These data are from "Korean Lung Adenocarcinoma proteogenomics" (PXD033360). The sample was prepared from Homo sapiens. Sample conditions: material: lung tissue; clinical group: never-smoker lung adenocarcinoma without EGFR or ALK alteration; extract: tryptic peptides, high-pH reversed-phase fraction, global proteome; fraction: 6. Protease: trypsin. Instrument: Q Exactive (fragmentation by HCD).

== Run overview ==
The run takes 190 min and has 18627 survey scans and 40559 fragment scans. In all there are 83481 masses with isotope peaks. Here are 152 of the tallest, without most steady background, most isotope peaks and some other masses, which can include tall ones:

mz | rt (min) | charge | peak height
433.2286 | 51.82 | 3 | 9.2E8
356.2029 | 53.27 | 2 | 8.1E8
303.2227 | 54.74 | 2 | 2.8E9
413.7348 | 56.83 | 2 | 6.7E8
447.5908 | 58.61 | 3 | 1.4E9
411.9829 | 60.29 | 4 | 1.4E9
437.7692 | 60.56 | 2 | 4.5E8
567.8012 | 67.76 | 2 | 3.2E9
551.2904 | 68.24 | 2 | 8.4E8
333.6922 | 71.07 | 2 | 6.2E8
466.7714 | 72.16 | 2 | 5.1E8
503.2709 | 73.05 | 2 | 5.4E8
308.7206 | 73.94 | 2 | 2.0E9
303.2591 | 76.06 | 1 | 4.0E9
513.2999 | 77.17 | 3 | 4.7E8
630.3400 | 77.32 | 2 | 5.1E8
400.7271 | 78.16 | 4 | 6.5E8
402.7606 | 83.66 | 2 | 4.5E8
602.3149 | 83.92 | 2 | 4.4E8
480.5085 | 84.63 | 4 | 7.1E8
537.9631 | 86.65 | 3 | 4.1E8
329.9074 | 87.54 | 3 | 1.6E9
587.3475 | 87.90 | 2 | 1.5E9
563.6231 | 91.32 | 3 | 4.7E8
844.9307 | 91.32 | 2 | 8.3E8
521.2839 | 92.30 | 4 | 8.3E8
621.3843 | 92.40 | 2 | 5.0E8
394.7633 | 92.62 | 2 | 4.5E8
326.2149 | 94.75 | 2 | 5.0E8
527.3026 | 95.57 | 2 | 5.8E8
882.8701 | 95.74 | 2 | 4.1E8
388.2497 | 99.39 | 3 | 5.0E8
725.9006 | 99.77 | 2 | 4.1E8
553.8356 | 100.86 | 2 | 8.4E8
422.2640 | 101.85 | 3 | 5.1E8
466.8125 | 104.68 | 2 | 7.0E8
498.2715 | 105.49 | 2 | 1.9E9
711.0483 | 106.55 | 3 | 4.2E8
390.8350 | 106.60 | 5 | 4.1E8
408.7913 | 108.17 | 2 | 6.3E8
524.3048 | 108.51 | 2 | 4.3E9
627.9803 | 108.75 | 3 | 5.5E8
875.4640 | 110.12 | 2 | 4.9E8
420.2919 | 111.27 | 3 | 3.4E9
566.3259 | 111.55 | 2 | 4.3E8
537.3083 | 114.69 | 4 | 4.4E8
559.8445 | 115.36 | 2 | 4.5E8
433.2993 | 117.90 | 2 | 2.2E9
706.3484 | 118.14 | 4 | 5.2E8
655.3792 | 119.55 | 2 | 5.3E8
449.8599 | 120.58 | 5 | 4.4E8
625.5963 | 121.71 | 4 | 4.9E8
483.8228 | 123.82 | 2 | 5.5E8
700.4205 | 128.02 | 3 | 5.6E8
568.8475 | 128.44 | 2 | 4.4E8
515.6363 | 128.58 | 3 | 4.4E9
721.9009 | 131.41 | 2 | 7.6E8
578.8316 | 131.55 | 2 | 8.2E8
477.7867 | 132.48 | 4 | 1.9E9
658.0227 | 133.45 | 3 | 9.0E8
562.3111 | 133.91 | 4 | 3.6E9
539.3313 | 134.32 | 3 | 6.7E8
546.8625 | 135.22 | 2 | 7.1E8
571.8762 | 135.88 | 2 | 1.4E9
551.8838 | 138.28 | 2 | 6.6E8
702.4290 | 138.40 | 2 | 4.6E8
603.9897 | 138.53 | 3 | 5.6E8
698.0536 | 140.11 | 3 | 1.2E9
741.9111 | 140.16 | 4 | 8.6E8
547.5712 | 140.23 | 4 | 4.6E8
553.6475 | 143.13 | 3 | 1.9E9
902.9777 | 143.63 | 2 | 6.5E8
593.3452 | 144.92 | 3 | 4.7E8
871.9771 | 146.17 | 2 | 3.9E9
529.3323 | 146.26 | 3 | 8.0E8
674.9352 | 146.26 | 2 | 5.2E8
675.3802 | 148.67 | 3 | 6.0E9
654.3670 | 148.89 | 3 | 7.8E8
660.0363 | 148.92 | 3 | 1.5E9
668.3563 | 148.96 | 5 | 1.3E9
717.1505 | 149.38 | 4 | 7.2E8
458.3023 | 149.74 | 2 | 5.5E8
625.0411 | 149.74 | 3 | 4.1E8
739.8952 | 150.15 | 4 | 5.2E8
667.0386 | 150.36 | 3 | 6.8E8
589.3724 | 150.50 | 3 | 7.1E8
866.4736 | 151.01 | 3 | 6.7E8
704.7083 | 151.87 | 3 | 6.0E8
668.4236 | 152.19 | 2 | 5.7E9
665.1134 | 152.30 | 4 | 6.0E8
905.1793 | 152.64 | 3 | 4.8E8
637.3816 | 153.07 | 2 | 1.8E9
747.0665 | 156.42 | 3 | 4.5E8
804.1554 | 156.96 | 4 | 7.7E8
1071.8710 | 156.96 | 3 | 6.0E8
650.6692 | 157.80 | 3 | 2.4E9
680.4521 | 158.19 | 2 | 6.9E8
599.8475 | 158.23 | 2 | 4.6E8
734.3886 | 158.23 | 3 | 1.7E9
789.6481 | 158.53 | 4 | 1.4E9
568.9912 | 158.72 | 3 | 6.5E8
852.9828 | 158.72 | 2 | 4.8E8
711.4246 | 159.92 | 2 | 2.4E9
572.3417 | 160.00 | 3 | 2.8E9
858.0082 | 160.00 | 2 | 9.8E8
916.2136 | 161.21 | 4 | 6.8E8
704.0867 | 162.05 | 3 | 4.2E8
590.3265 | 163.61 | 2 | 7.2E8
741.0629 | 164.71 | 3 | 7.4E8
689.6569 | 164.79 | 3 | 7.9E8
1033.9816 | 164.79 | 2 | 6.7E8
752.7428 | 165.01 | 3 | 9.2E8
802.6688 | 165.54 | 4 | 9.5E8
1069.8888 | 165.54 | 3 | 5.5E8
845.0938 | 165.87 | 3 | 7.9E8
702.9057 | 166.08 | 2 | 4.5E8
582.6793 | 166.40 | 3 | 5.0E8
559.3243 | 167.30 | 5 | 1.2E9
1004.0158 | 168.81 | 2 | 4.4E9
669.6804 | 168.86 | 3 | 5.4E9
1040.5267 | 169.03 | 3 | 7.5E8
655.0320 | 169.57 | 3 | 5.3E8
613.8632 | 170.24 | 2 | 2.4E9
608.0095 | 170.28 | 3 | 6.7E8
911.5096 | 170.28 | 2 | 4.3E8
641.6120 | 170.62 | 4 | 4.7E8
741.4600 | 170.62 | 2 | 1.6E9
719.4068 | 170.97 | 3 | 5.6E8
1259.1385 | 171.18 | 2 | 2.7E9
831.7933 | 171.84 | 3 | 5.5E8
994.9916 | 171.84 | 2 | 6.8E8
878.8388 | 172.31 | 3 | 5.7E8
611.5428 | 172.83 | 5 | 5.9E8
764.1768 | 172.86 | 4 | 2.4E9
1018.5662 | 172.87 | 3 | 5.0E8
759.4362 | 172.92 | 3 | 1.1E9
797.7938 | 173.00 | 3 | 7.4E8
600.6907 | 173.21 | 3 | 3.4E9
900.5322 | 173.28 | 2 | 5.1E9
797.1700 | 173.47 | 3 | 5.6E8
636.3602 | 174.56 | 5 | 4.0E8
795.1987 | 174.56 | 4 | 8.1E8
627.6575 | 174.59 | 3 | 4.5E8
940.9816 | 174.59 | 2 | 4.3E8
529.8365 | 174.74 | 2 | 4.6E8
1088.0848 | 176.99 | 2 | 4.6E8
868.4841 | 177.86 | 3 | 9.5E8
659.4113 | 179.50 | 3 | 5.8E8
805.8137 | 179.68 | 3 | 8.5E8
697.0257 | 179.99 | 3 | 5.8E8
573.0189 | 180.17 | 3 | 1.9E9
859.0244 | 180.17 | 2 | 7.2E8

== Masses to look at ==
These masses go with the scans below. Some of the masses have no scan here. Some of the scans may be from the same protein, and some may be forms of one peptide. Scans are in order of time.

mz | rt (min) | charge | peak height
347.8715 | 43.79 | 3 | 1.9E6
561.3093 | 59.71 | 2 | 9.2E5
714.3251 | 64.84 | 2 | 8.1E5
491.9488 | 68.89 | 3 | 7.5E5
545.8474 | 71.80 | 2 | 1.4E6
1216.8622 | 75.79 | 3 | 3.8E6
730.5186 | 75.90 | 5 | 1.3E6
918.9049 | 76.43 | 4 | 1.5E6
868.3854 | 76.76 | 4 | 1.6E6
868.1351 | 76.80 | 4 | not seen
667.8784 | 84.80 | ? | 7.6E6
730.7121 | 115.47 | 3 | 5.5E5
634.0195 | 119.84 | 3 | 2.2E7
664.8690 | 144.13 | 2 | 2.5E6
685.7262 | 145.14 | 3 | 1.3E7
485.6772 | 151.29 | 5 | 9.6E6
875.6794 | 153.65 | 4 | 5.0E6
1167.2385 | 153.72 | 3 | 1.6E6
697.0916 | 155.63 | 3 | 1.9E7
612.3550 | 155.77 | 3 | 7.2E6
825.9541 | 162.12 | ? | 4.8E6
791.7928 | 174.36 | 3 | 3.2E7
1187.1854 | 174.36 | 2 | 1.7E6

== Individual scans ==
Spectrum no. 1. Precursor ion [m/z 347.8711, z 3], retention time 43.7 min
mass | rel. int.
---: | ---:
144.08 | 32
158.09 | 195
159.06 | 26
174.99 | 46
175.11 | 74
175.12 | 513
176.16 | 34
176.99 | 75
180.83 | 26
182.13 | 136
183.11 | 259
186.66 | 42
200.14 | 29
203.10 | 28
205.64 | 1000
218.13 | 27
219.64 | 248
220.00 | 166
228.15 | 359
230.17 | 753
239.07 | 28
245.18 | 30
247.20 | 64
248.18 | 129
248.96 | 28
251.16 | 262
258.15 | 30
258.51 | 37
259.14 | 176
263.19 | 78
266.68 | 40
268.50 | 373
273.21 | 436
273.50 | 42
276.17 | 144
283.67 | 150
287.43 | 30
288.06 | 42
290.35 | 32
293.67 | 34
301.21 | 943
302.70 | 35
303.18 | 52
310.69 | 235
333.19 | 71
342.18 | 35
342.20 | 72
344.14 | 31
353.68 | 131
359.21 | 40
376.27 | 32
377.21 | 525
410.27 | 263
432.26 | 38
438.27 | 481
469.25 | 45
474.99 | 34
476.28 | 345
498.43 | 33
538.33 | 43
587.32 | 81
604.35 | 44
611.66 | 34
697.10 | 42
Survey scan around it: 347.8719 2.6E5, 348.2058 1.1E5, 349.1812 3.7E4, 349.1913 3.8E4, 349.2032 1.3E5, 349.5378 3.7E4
Annotation:
b1 301.21
cleaved tag 230.17
y3 377.21
y1 175.12
b2 438.27
a1 273.21
y4 476.28
a2 410.27
b2^2+ 219.64
y1-NH3 158.09
y2-NH3 259.14
b3^2+ 283.67
y2 276.17
y5-NH3 587.32
internal TT-CO 175.11
precursor-NH3^3+ 342.20
y5 604.35
a3 538.33
y3-H2O 359.21
y5-H2O^2+ 293.67
y2-H2O 258.15
internal TT 203.10
Peptide call: [+229.1629]-AHQVTTR (near certain)
Source protein: Dynamin-like GTPase OPA1, mitochondrial (OPA1, O60313)

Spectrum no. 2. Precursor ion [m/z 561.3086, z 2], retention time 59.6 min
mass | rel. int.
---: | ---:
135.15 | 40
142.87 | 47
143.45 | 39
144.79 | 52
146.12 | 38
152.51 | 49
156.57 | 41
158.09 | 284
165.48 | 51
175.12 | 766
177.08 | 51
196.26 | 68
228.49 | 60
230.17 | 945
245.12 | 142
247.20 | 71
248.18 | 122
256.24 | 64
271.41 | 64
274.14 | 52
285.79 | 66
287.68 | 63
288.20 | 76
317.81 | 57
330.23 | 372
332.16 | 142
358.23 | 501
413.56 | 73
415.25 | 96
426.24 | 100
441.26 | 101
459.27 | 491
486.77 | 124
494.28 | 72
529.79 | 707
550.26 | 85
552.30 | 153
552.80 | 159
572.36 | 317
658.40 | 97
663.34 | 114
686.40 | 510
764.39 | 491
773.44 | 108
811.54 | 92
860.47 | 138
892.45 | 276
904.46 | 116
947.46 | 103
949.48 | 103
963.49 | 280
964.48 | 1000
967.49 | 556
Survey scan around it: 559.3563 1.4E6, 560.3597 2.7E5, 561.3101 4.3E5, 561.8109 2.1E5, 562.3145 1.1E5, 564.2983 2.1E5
Annotation:
cleaved tag 230.17
y1 175.12
b4 686.40
b1 358.23
b2 459.27
y7 764.39
a1 330.23
b3 572.36
y1-NH3 158.09
precursor-NH3^2+ 552.80
precursor-H2O^2+ 552.30
y2-NH3 245.12
y3-NH3 332.16
b6 860.47
y6 663.34
b5 773.44
b2-H2O 441.26
a4 658.40
y5 550.26
Peptide call: [+229.1629]-QTLNSSSR (near certain)
Source protein: Isoform 1 of Rho guanine nucleotide exchange factor 7 (ARHGEF7, Q14155-1) (or a close relative)

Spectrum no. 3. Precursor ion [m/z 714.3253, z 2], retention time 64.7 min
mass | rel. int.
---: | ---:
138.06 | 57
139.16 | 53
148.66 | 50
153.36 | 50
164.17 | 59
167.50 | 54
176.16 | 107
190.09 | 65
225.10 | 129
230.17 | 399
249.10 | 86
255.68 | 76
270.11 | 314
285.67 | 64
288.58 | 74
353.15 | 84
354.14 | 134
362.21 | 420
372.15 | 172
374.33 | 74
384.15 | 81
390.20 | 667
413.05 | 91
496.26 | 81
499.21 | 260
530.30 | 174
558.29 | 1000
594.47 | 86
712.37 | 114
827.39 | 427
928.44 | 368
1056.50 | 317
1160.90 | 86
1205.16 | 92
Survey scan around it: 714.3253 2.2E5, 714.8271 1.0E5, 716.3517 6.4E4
Annotation:
b3 558.29
b1 390.20
b6 827.39
a1 362.21
cleaved tag 230.17
b7 928.44
b8 1056.50
internal PGD 270.11
internal PGDTQ 499.21
a3 530.30
y3 372.15
y3-H2O 354.14
internal HS 225.10
b5 712.37
Peptide call: [+229.1629]-C[+57.0215]PAPGDTQHSE (near certain)
Source protein: Mucin-5AC (MUC5AC, P98088)

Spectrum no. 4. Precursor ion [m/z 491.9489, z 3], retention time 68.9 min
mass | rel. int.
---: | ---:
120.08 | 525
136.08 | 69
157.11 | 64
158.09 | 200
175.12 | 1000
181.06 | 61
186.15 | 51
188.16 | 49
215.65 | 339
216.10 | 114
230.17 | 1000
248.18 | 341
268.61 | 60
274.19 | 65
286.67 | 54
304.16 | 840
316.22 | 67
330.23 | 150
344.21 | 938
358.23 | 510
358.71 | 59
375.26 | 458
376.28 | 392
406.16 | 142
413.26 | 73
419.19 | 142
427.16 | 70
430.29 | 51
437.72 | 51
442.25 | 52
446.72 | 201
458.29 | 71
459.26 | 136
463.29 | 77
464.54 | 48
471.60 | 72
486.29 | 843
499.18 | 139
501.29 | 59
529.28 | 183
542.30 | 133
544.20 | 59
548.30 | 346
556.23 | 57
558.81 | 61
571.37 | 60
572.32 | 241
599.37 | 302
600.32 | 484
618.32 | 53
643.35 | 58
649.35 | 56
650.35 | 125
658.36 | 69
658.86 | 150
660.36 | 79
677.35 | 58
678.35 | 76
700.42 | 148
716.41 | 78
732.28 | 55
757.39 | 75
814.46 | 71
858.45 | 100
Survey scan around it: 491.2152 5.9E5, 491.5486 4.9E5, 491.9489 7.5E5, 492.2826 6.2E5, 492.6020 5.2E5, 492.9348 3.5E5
Annotation:
cleaved tag 230.17
y1 175.12
b2 486.29
b1 358.23
y3^2+ 215.65
b3 599.37
y1-NH3 158.09
a1 330.23
b4 700.42
y4-NH3 542.30
y7-NH3 858.45
y6-NH3 757.39
y3-NH3 413.26
a2 458.29
b5 814.46
y1-H2O 157.11
y9^2+ 558.81
a3 571.37
y5-NH3 643.35
y3 430.29
Peptide call: [+229.1629]-QQLTNTEVRR (near certain)
Source protein: Dynamin-like GTPase OPA1, mitochondrial (OPA1, O60313)

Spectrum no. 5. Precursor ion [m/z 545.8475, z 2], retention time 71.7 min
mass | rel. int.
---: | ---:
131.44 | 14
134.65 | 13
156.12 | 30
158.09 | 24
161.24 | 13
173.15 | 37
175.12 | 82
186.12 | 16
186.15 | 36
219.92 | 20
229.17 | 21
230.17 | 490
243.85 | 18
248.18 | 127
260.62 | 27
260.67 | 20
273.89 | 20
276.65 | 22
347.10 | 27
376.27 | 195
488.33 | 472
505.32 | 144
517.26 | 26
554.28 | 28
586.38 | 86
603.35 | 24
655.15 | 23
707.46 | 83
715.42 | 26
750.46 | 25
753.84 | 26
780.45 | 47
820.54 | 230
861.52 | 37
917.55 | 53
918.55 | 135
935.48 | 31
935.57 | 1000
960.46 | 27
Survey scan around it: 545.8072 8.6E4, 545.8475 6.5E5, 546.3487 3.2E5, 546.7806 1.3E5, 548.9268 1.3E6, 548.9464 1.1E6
Annotation: no assignments
Peptide call: not identified

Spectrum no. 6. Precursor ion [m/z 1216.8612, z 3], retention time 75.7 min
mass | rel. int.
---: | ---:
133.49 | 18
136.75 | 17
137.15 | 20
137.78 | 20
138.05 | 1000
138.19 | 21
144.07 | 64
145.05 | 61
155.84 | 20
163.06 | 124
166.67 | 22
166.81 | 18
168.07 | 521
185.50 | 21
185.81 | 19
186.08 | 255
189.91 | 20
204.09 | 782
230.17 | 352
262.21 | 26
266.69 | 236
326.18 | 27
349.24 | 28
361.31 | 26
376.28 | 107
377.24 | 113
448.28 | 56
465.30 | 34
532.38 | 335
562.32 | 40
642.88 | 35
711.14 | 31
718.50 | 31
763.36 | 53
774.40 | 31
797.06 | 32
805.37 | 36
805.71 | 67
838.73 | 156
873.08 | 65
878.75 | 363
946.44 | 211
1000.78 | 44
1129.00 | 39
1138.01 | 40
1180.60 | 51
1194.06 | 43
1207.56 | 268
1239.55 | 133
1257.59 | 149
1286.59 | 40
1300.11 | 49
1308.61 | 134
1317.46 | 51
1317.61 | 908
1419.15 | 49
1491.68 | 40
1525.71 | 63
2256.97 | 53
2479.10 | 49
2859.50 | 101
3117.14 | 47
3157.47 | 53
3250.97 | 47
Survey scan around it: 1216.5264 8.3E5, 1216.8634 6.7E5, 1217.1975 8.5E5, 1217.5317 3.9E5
Annotation:
oxonium HexNAc fragment 138.05
Y1^2+ 1317.61
oxonium HexNAc 204.09
oxonium HexNAc-2H2O 168.07
Y1^3+ 878.75
cleaved tag 230.17
y2 532.38
oxonium HexNAc-H2O 186.08
y2^2+ 266.69
b7-NH3 946.44
b1 377.24
y1 376.28
oxonium HexNAc fragment 144.07
y11 1525.71
b2 448.28
y11^2+ 763.36
y8 1180.60
Y2^2+ 1419.15
b3 562.32
a1 349.24
Peptide call: [+229.1629]-FAN[+1216.4229]NTEGQC[+57.0215]GTC[+57.0215]TNDRK[+229.1629] with an M+1 precursor (very likely)
Source protein: Mucin-5AC (MUC5AC, P98088)

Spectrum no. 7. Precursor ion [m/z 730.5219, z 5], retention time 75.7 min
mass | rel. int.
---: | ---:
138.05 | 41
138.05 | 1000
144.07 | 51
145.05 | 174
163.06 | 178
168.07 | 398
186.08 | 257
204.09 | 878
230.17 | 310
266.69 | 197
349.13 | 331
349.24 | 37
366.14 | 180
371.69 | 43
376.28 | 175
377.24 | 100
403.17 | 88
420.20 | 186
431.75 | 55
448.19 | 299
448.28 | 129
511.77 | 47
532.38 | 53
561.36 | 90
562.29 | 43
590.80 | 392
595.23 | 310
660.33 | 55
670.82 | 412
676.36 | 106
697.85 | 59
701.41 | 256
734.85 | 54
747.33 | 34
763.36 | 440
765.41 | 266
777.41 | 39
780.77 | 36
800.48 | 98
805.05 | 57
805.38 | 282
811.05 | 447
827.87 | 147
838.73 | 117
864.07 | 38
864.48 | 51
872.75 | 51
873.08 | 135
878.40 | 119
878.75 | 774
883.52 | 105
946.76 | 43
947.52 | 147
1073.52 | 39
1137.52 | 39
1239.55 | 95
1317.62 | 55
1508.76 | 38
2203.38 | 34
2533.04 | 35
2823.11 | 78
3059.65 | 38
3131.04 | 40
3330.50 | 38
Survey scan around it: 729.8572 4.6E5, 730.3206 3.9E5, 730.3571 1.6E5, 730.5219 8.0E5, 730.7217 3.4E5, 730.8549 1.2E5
Annotation:
oxonium HexNAc fragment 138.05
oxonium HexNAc 204.09
Y1^3+ 878.75
Y0^3+ 811.05
y11^2+ 763.36
y9^2+ 670.82
oxonium HexNAc-2H2O 168.07
y8^2+ 590.80
cleaved tag 230.17
oxonium HexNAc-H2O 186.08
y2^2+ 266.69
oxonium HexHexNAc 366.14
y1 376.28
y12^2+ 827.87
b2 448.28
y13^2+ 878.40
b4 676.36
b1 377.24
Y1^2+ 1317.62
y5^2+ 431.75
y10^2+ 734.85
y2 532.38
oxonium HexNAc fragment 144.07
y6^2+ 511.77
y7^2+ 562.29
b5 777.41
b8-H2O 1073.52
a1 349.24
Peptide call: [+229.1629]-FAN[+1216.4229]NTEGQC[+57.0215]GTC[+57.0215]TNDRK[+229.1629] with an M+1 precursor (very likely)
Source protein: Mucin-5AC (MUC5AC, P98088)

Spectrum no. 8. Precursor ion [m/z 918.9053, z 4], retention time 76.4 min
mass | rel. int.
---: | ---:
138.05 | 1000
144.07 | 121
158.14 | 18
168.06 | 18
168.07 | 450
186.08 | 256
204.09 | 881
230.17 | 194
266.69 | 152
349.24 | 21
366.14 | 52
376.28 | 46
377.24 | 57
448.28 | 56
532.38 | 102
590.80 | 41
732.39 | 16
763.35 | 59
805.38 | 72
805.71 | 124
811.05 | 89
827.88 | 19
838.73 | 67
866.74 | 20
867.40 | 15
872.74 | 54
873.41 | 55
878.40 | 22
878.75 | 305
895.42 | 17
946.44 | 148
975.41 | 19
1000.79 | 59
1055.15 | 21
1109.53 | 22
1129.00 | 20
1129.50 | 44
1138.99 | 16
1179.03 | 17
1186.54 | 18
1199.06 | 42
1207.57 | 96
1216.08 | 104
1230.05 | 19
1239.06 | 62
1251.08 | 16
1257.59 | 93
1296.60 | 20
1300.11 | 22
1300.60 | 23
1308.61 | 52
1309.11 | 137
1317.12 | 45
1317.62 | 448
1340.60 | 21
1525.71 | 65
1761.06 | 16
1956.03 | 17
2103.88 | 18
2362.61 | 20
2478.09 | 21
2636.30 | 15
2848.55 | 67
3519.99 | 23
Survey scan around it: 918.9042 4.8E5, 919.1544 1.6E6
Annotation:
oxonium HexNAc fragment 138.05
oxonium HexNAc 204.09
oxonium HexNAc-2H2O 168.07
Y1^2+ 1317.62
Y1^3+ 878.75
oxonium HexNAc-H2O 186.08
cleaved tag 230.17
y2^2+ 266.69
b7-NH3 946.44
oxonium HexNAc fragment 144.07
Y0^2+ 1216.08
y2 532.38
Y0^3+ 811.05
y11 1525.71
y11^2+ 763.35
b1 377.24
b2 448.28
oxonium HexHexNAc 366.14
y1 376.28
y8^2+ 590.80
y13^2+ 878.40
a1 349.24
y12^2+ 827.88
Peptide call: [+229.1629]-FANNTEGQC[+57.0215]GTC[+57.0215]TNDRK[+229.1629] with an N-glycan of about 1241 Da, composition not settled (very likely)
Source protein: Mucin-5AC (MUC5AC, P98088)

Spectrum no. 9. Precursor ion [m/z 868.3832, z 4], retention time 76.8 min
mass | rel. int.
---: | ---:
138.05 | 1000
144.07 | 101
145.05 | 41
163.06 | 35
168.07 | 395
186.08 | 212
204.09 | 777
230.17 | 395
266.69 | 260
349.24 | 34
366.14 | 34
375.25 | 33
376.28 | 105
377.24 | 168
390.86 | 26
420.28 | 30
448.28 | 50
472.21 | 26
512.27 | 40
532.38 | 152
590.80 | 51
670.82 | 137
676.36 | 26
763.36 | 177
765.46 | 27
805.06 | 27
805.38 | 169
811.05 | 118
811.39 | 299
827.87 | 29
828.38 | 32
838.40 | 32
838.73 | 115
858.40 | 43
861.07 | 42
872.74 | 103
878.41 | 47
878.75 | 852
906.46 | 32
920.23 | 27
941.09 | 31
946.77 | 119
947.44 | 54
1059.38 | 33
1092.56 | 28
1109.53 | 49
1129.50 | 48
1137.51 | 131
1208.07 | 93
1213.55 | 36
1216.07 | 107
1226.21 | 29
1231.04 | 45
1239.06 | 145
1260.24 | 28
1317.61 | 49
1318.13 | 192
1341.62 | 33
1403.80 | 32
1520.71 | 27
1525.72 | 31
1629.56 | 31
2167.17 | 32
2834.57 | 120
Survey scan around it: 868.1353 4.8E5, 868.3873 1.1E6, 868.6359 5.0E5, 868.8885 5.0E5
Annotation:
oxonium HexNAc fragment 138.05
Y1^3+ 878.75
oxonium HexNAc 204.09
oxonium HexNAc-2H2O 168.07
cleaved tag 230.17
Y0^3+ isotope 811.39
y2^2+ 266.69
oxonium HexNAc-H2O 186.08
y11^2+ 763.36
b1 377.24
y2 532.38
y9^2+ 670.82
Y0^3+ 811.05
Y0^2+ 1216.07
y1 376.28
oxonium HexNAc fragment 144.07
y8^2+ 590.80
b2 448.28
Y1^2+ 1317.61
oxonium HexHexNAc 366.14
a1 349.24
y12^2+ isotope 828.38
b6 906.46
a2 420.28
y12^2+ 827.87
b4 676.36
Peptide call: [+229.1629]-FANNTEGQC[+57.0215]GTC[+57.0215]TNDRK[+229.1629] carrying about 1038 Da of N-glycan of unsettled composition, taking the precursor as the M+1 isotope peak (very likely)
Source protein: Mucin-5AC (MUC5AC, P98088)

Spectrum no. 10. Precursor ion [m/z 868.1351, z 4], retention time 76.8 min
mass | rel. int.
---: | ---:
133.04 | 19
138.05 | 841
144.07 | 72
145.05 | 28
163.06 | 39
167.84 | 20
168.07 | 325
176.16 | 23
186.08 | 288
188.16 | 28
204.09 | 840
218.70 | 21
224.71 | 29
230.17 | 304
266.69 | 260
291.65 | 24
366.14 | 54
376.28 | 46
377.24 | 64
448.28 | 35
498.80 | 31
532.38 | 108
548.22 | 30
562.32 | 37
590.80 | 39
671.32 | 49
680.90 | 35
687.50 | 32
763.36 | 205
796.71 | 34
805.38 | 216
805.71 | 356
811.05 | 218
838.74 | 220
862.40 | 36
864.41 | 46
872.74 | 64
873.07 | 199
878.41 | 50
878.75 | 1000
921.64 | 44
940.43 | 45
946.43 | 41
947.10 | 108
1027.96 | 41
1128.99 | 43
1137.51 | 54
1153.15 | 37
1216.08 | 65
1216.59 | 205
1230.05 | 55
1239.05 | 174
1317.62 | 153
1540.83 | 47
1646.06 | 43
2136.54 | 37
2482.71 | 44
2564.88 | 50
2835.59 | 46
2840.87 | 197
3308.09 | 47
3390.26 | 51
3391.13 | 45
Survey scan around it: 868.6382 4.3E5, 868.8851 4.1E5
Annotation:
Y1^3+ 878.75
oxonium HexNAc fragment 138.05
oxonium HexNAc 204.09
oxonium HexNAc-2H2O 168.07
cleaved tag 230.17
oxonium HexNAc-H2O 186.08
y2^2+ 266.69
Y0^3+ 811.05
y11^2+ 763.36
Y1^2+ 1317.62
y2 532.38
oxonium HexNAc fragment 144.07
Y0^2+ 1216.08
b1 377.24
oxonium HexHexNAc 366.14
y13^2+ 878.41
y1 376.28
y16^2+ 1027.96
y8^2+ 590.80
b3 562.32
b2 448.28
C(cam) immonium 133.04
Peptide call: [+229.1629]-FANNTEGQC[+57.0215]GTC[+57.0215]TNDRK[+229.1629], glycosylated (about 1038 Da of glycan, composition uncertain) (very likely)
Source protein: Mucin-5AC (MUC5AC, P98088)

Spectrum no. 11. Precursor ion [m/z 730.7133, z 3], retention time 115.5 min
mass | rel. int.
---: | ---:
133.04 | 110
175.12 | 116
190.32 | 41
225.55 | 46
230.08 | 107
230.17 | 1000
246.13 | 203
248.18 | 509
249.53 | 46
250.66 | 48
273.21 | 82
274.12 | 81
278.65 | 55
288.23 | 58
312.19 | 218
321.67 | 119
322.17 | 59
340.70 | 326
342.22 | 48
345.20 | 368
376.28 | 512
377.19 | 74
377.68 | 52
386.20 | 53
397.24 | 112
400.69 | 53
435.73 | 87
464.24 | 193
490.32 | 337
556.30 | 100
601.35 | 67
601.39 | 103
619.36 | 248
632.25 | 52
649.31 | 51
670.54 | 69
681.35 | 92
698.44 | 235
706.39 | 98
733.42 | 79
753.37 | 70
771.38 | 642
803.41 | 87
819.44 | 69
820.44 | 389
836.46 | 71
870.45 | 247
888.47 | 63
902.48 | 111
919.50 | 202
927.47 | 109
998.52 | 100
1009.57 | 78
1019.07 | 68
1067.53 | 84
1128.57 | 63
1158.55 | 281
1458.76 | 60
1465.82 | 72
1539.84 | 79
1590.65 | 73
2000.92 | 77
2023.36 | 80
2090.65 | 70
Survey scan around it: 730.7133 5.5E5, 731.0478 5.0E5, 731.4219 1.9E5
Annotation:
cleaved tag 230.17
b5 771.38
y1 376.28
y5 820.44
b1 345.20
y2 490.32
b9 1158.55
y3 619.36
b6 870.45
internal C[+57.0215]I-CO 246.13
y6 919.50
y6-NH3 902.48
C(cam) immonium 133.04
b7 927.47
b3 556.30
b8 998.52
y4 706.39
y5-NH3 803.41
internal C[+57.0215]I 274.12
b5-H2O 753.37
y3-H2O 601.35
Peptide call: [+229.1629]-DPNSQVGAC[+57.0215]IVNSENK[+229.1629] (near certain)
Source protein: Deoxycytidylate deaminase (DCTD, P32321)

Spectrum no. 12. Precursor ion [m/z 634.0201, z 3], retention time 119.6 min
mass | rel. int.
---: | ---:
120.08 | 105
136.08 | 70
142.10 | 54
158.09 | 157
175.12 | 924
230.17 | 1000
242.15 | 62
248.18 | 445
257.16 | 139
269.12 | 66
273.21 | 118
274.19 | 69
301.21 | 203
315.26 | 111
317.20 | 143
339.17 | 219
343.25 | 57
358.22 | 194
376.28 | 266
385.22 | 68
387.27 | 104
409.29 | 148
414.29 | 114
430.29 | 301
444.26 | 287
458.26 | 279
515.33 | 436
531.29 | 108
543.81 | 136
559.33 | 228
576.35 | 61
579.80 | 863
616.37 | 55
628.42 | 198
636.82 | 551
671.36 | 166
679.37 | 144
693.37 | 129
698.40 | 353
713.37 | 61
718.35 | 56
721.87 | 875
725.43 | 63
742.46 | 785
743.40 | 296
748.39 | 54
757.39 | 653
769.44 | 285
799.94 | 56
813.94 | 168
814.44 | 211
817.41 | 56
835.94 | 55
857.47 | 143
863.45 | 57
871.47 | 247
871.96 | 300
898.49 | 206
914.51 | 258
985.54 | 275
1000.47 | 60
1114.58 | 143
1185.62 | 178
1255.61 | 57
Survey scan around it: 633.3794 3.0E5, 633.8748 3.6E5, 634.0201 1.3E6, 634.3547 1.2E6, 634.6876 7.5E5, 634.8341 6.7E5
Annotation:
cleaved tag 230.17
y1 175.12
b12^2+ 721.87
b9^2+ 579.80
y7 742.46
b13^2+ 757.39
b10^2+ 636.82
y5 515.33
b4-NH3 698.40
b2 430.29
b5-NH3 769.44
b6^2+ 458.26
y10 985.54
y9 914.51
b3 559.33
b14^2+ isotope 814.44
b6-NH3 898.49
y6 628.42
b4^2+ 358.22
y12 1185.62
b14^2+ 813.94
y13^2+ 671.36
y1-NH3 158.09
y11 1114.58
b1 317.20
y2-NH3 257.16
b11^2+ 693.37
y3 387.27
y2 274.19
b5-NH3^2+ 385.22
y7-NH3 725.43
internal LGA 242.15
b12-NH3^2+ 713.37
b10-NH3 1255.61
b13-H2O^2+ 748.39
Peptide call: [+229.1629]-SLERAEAGDNLGALVR (near certain)
Source protein: Elongation factor Tu, mitochondrial (TUFM, P49411)

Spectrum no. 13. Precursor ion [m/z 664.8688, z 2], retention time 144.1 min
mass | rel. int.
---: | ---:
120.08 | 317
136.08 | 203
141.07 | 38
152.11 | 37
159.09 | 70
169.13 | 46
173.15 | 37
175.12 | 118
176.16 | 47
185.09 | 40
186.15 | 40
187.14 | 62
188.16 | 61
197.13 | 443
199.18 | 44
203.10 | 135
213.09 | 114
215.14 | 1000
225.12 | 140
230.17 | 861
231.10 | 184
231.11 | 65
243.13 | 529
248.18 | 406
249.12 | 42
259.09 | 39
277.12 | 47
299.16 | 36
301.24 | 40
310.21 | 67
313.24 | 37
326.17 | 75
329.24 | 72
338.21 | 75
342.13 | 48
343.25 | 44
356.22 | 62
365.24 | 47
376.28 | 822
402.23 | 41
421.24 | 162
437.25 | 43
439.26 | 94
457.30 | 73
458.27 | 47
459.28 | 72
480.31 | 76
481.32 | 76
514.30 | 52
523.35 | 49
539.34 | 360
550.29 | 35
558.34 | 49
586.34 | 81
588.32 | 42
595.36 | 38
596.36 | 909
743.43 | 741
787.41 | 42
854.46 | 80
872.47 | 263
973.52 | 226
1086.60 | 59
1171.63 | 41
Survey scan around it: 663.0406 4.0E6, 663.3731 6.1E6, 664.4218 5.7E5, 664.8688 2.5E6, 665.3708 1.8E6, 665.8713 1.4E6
Annotation:
a2 215.14
y3 596.36
cleaved tag 230.17
y1 376.28
y4 743.43
b2 243.13
y2 539.34
F immonium 120.08
y5 872.47
y6 973.52
Y immonium 136.08
internal TE 231.10
b2-H2O 225.12
internal TE-CO 203.10
internal TE-H2O 213.09
b4-H2O 439.26
y5-H2O 854.46
b3-H2O 338.21
b3 356.22
y7 1086.60
internal EF 277.12
internal EF-CO 249.12
Peptide call: ELLTEFGYK[+229.1629] (near certain)
Source protein: Elongation factor Tu, mitochondrial (TUFM, P49411)

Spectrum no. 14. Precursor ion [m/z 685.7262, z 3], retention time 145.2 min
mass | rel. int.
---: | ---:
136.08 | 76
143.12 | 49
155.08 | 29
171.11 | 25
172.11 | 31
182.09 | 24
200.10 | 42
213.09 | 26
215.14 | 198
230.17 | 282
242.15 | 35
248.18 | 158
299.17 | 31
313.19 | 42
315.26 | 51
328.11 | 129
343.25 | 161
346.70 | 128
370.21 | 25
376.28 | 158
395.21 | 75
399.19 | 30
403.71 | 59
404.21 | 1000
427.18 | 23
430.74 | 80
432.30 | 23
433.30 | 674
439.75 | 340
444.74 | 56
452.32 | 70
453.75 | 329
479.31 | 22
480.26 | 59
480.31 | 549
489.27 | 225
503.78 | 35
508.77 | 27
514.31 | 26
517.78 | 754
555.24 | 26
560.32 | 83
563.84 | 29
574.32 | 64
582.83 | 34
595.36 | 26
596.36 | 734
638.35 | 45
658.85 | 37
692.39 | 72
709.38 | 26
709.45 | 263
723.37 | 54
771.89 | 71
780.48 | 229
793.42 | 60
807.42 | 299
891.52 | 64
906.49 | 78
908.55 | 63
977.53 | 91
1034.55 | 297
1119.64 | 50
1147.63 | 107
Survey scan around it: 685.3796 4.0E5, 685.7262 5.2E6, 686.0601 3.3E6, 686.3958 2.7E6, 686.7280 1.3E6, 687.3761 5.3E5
Annotation:
b5^2+ 404.21
b8^2+ 517.78
y3 596.36
y2 433.30
b2 480.31
b6^2+ 453.75
b5 807.42
b8 1034.55
cleaved tag 230.17
y4 709.45
y5 780.48
b7^2+ 489.27
b1 343.25
y1 376.28
internal PDD 328.11
b4^2+ 346.70
b9 1147.63
b7 977.53
b6 906.49
Y immonium 136.08
b5-H2O^2+ 395.21
b4 692.39
a2 452.32
b9^2+ 574.32
y6-NH3 891.52
y6 908.55
b7-H2O^2+ 480.26
b6-H2O^2+ 444.74
a1 315.26
a9 1119.64
internal VA-CO 143.12
b10^2+ 638.35
internal QA 200.10
internal IQA 313.19
internal IQ 242.15
internal QA-CO 172.11
internal GIQ 299.17
b8-H2O^2+ 508.77
internal PD 213.09
internal PDDVAG 555.24
internal AGIQ 370.21
internal VA 171.11
internal PDDV 427.18
Peptide call: [+229.1629]-LHPDDVAGIQALYGK[+229.1629] (near certain)
Source protein: Matrix metalloproteinase-19 (MMP19, Q99542)

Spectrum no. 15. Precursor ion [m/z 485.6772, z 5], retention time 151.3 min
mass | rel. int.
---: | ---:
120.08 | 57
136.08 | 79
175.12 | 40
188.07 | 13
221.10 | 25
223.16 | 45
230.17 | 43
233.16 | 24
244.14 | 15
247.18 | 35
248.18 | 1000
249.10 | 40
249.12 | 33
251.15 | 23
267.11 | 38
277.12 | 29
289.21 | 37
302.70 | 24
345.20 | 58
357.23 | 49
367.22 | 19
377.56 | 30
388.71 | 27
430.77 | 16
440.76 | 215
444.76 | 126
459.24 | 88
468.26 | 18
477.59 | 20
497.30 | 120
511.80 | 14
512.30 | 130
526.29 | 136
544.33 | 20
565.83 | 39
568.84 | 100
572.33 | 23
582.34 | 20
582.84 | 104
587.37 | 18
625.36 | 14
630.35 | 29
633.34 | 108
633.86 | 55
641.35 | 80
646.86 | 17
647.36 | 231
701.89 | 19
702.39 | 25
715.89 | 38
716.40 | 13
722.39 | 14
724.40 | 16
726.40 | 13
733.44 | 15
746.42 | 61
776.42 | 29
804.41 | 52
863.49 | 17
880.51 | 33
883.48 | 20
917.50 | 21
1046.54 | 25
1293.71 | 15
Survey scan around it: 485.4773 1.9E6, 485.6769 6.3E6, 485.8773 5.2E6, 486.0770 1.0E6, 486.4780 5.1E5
Annotation:
y9^2+ 647.36
b4^2+ 444.76
y8^2+ 582.84
b1 345.20
cleaved tag 230.17
b6^2+ 565.83
b7^2+ 630.35
y9 1293.71
b9^2+ 716.40
Peptide call: [+229.1629]-DGK[+229.1629]ELEETAARM[+15.9949]EIK[+229.1629] with an M+1 precursor (long shot)
Source protein: Titin (TTN, Q8WZ42), if the peptide is right

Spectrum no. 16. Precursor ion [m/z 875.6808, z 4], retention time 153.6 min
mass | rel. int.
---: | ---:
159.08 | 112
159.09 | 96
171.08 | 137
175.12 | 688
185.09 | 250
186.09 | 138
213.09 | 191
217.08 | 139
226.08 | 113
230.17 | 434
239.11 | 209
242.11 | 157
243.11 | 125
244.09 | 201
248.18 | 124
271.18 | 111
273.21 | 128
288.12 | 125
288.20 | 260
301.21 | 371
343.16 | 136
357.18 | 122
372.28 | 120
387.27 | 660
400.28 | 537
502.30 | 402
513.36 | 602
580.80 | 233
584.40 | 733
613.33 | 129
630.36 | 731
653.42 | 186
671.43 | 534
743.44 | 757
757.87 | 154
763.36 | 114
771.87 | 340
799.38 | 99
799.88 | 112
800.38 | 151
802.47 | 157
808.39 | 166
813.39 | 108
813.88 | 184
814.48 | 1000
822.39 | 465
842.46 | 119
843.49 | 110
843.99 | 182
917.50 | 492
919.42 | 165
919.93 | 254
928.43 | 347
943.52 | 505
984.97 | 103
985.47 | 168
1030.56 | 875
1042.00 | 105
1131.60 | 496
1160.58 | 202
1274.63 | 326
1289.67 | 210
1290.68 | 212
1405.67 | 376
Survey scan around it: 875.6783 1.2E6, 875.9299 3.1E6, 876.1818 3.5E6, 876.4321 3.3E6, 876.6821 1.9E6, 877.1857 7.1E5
Annotation:
y7 814.48
y9 1030.56
y6 743.44
b4 584.40
y5 630.36
y1 175.12
y3 387.27
b3 513.36
b2 400.28
b5 671.43
y8 943.52
y10 1131.60
b7 917.50
b13^2+ 822.39
cleaved tag 230.17
y4 502.30
b11 1405.67
b1 301.21
b15^2+ 928.43
b12^2+ 771.87
b10 1274.63
y2 288.20
b15-NH3^2+ 919.93
internal PD-CO 185.09
y12 isotope 1290.68
y12 1289.67
internal HT 239.11
b9 1160.58
internal NE 244.09
internal PD 213.09
b5-H2O 653.42
b13-NH3^2+ 813.88
b16^2+ isotope 985.47
b15-H2O^2+ 919.42
b6 802.47
internal SE 217.08
internal GQ 186.09
internal QDV 343.16
y5-NH3 613.33
a1 273.21
internal SEA 288.12
internal GGQ 243.11
internal IQD 357.18
a2 372.28
b12-NH3^2+ 763.36
internal NE-H2O 226.08
internal AS 159.08
y2-NH3 271.18
b13-H2O^2+ 813.39
b18^2+ 1042.00
b16^2+ 984.97
Peptide call: [+229.1629]-AVLASMDNENMHTPDIGGQGTTSEAIQDVIR (near certain)
Source protein: Isocitrate dehydrogenase [NAD] subunit gamma, mitochondrial (IDH3G, P51553)

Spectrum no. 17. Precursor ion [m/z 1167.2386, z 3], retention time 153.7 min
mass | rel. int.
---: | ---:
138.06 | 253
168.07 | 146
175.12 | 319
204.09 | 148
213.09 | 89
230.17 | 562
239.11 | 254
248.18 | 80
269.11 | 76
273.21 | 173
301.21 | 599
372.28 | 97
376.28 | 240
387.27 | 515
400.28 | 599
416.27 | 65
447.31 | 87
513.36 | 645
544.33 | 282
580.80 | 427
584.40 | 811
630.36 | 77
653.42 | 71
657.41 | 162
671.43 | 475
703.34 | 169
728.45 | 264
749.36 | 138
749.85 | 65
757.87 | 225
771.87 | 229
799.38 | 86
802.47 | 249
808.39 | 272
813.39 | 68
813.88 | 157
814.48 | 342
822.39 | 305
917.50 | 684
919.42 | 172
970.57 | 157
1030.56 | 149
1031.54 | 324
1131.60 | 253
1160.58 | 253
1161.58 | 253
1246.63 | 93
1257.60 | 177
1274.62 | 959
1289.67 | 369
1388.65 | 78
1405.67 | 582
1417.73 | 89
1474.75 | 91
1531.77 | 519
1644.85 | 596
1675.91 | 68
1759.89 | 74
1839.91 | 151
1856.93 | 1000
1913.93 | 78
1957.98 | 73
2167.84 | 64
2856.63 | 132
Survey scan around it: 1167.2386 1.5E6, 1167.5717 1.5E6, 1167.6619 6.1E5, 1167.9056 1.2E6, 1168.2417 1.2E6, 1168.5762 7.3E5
The same neutral mass as scan 16, in a different charge state and at about the same time. The peaks in common include scan 16's b13^2+, y1, y3, y5, y7, y9, y10 and y12.
Annotation:
y18 1856.93
b10 1274.62
b4 584.40
b7 917.50
b3 513.36
b1 301.21
b2 400.28
y16 1644.85
b11 1405.67
cleaved tag 230.17
y15 1531.77
y3 387.27
b5 671.43
y12 1289.67
y7 814.48
b8 1031.54
y1 175.12
b13^2+ 822.39
internal HT 239.11
y10 1131.60
b9 1160.58
b9 isotope 1161.58
b6 802.47
b12^2+ 771.87
b10-NH3 1257.60
a1 273.21
b15-H2O^2+ 919.42
b13-NH3^2+ 813.88
y18-NH3 1839.91
y9 1030.56
a2 372.28
a10 1246.63
y14 1474.75
internal PD 213.09
y13 1417.73
b11-NH3 1388.65
y5 630.36
internal MH 269.11
y17 1759.89
y19 1957.98
b5-H2O 653.42
b13-H2O^2+ 813.39
Peptide call: [+229.1629]-AVLASMDNENMHTPDIGGQGTTSEAIQDVIR (near certain)
Source protein: Isocitrate dehydrogenase [NAD] subunit gamma, mitochondrial (IDH3G, P51553)

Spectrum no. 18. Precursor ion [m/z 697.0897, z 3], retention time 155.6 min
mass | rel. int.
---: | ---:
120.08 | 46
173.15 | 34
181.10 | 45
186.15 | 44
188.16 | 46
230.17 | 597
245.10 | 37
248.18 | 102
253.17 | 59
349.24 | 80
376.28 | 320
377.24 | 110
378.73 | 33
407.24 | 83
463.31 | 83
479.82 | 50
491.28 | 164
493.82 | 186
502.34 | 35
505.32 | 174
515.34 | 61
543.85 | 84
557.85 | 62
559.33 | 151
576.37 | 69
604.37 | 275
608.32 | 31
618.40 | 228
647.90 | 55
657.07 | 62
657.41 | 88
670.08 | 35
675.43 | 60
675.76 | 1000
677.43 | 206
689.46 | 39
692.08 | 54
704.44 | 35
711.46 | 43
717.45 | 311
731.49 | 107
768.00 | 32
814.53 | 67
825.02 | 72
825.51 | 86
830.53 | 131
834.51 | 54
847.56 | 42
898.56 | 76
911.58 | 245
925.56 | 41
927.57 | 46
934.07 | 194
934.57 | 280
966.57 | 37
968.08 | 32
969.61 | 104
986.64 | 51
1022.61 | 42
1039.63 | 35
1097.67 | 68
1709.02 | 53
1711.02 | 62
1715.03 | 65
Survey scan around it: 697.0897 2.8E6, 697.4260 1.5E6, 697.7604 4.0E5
Annotation:
precursor-CH4SO^3+ 675.76
cleaved tag 230.17
y1 376.28
b4 717.45
b3 604.37
y6-CH4SO 911.58
y3 618.40
b6^2+ 493.82
y2 505.32
b2 491.28
b5 830.53
b1 377.24
y4 731.49
b6-NH3 969.61
a1 349.24
a3 576.37
b7-NH3 1097.67
y5-CH4SO 814.53
b7^2+ 557.85
y2^2+ 253.17
b6 986.64
F immonium 120.08
a4 689.46
y7-CH4SO 1039.63
Peptide call: [+229.1629]-FNLILRQPM[+15.9949]ILEK[+229.1629] (near certain)
Source protein: Elongation factor Tu, mitochondrial (TUFM, P49411)

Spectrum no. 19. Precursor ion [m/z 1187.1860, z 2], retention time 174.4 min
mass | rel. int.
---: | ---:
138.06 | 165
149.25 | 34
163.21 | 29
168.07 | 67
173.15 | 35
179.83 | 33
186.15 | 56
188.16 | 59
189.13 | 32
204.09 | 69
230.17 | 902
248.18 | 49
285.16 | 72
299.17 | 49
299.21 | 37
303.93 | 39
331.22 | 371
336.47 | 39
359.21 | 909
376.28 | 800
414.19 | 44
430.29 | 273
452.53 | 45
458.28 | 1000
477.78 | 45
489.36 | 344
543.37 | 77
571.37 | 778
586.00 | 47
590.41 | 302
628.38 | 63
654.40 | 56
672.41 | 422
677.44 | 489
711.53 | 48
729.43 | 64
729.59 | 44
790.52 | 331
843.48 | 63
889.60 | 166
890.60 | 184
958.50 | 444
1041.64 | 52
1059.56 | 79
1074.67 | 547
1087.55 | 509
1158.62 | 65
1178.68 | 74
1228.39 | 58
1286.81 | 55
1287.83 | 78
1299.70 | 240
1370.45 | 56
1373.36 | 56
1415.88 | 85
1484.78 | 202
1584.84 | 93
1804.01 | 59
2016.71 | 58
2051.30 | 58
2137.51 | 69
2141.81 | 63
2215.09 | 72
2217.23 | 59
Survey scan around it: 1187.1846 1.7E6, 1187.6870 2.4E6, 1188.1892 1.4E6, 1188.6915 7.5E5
Annotation:
b2 458.28
b1 359.21
cleaved tag 230.17
y1 376.28
b3 571.37
y8 1074.67
b8 1087.55
y4 677.44
b7 958.50
b4 672.41
a1 331.22
y2 489.36
y5 790.52
y3 590.41
a2 430.29
b10 1299.70
b12 1484.78
y6 isotope 890.60
y6 889.60
y11 1415.88
a8 1059.56
a3 543.37
precursor-NH3^2+ 1178.68
internal GQV 285.16
b5 729.43
b6 843.48
b4-H2O 654.40
internal IGQ 299.17
Peptide call: [+229.1629]-EVLTGNDEVIGQVLSTLK[+229.1629] (near certain)
Source protein: V-type proton ATPase subunit S1 (ATP6AP1, Q15904)

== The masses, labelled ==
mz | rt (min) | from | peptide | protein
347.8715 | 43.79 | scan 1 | [+229.1629]-AHQVTTR | OPA1
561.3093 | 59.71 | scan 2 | [+229.1629]-QTLNSSSR | ARHGEF7 (or a close relative)
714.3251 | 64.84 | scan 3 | [+229.1629]-C[+57.0215]PAPGDTQHSE | MUC5AC
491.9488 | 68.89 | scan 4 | [+229.1629]-QQLTNTEVRR | OPA1
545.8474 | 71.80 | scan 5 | not assigned | -
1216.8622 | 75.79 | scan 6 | [+229.1629]-FAN[+1216.4229]NTEGQC[+57.0215]GTC[+57.0215]TNDRK[+229.1629] with an M+1 precursor | MUC5AC
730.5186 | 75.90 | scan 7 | [+229.1629]-FAN[+1216.4229]NTEGQC[+57.0215]GTC[+57.0215]TNDRK[+229.1629] with an M+1 precursor | MUC5AC
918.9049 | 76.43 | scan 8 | [+229.1629]-FANNTEGQC[+57.0215]GTC[+57.0215]TNDRK[+229.1629] with an N-glycan of about 1241 Da, composition not settled | MUC5AC
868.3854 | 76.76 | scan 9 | [+229.1629]-FANNTEGQC[+57.0215]GTC[+57.0215]TNDRK[+229.1629], glycosylated (about 1038 Da of glycan, composition uncertain), taking the precursor as the M+1 isotope peak | MUC5AC
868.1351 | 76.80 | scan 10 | [+229.1629]-FANNTEGQC[+57.0215]GTC[+57.0215]TNDRK[+229.1629] plus an N-glycan near 1038 Da; its composition is open | MUC5AC
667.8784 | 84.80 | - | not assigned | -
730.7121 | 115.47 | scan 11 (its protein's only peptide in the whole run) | [+229.1629]-DPNSQVGAC[+57.0215]IVNSENK[+229.1629] | DCTD (rests on one peptide)
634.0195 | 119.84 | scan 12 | [+229.1629]-SLERAEAGDNLGALVR | TUFM
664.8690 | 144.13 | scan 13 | ELLTEFGYK[+229.1629] | TUFM
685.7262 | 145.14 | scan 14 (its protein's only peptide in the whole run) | [+229.1629]-LHPDDVAGIQALYGK[+229.1629] | MMP19 (rests on one peptide)
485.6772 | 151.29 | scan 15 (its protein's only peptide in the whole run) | [+229.1629]-DGK[+229.1629]ELEETAARM[+15.9949]EIK[+229.1629] with an M+1 precursor (only a guess) | TTN, if the peptide is right (rests on one peptide)
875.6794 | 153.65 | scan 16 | [+229.1629]-AVLASMDNENMHTPDIGGQGTTSEAIQDVIR | IDH3G
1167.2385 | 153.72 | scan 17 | [+229.1629]-AVLASMDNENMHTPDIGGQGTTSEAIQDVIR | IDH3G
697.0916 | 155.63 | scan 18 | [+229.1629]-FNLILRQPM[+15.9949]ILEK[+229.1629] | TUFM
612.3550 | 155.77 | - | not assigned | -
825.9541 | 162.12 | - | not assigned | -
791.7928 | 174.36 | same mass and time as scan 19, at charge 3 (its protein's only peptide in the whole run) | [+229.1629]-EVLTGNDEVIGQVLSTLK[+229.1629] | ATP6AP1 (rests on one peptide)
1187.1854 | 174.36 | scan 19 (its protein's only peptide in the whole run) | [+229.1629]-EVLTGNDEVIGQVLSTLK[+229.1629] | ATP6AP1 (rests on one peptide)

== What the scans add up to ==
- Scans 1 and 4: 2 peptides of Dynamin-like GTPase OPA1, mitochondrial (OPA1, O60313). These scans cover residues 536-542 and 896-905 of its 960 residues.
- Scans 3, 6, 7, 8, 9 and 10: 2 peptides of Mucin-5AC (MUC5AC, P98088). These scans cover residues 5055-5071 and 5619-5629 of its 5654 residues.
- Scans 12, 13 and 18: 3 peptides of Elongation factor Tu, mitochondrial (TUFM, P49411). These scans cover residues 204-212, 315-330 and 409-421 of its 455 residues.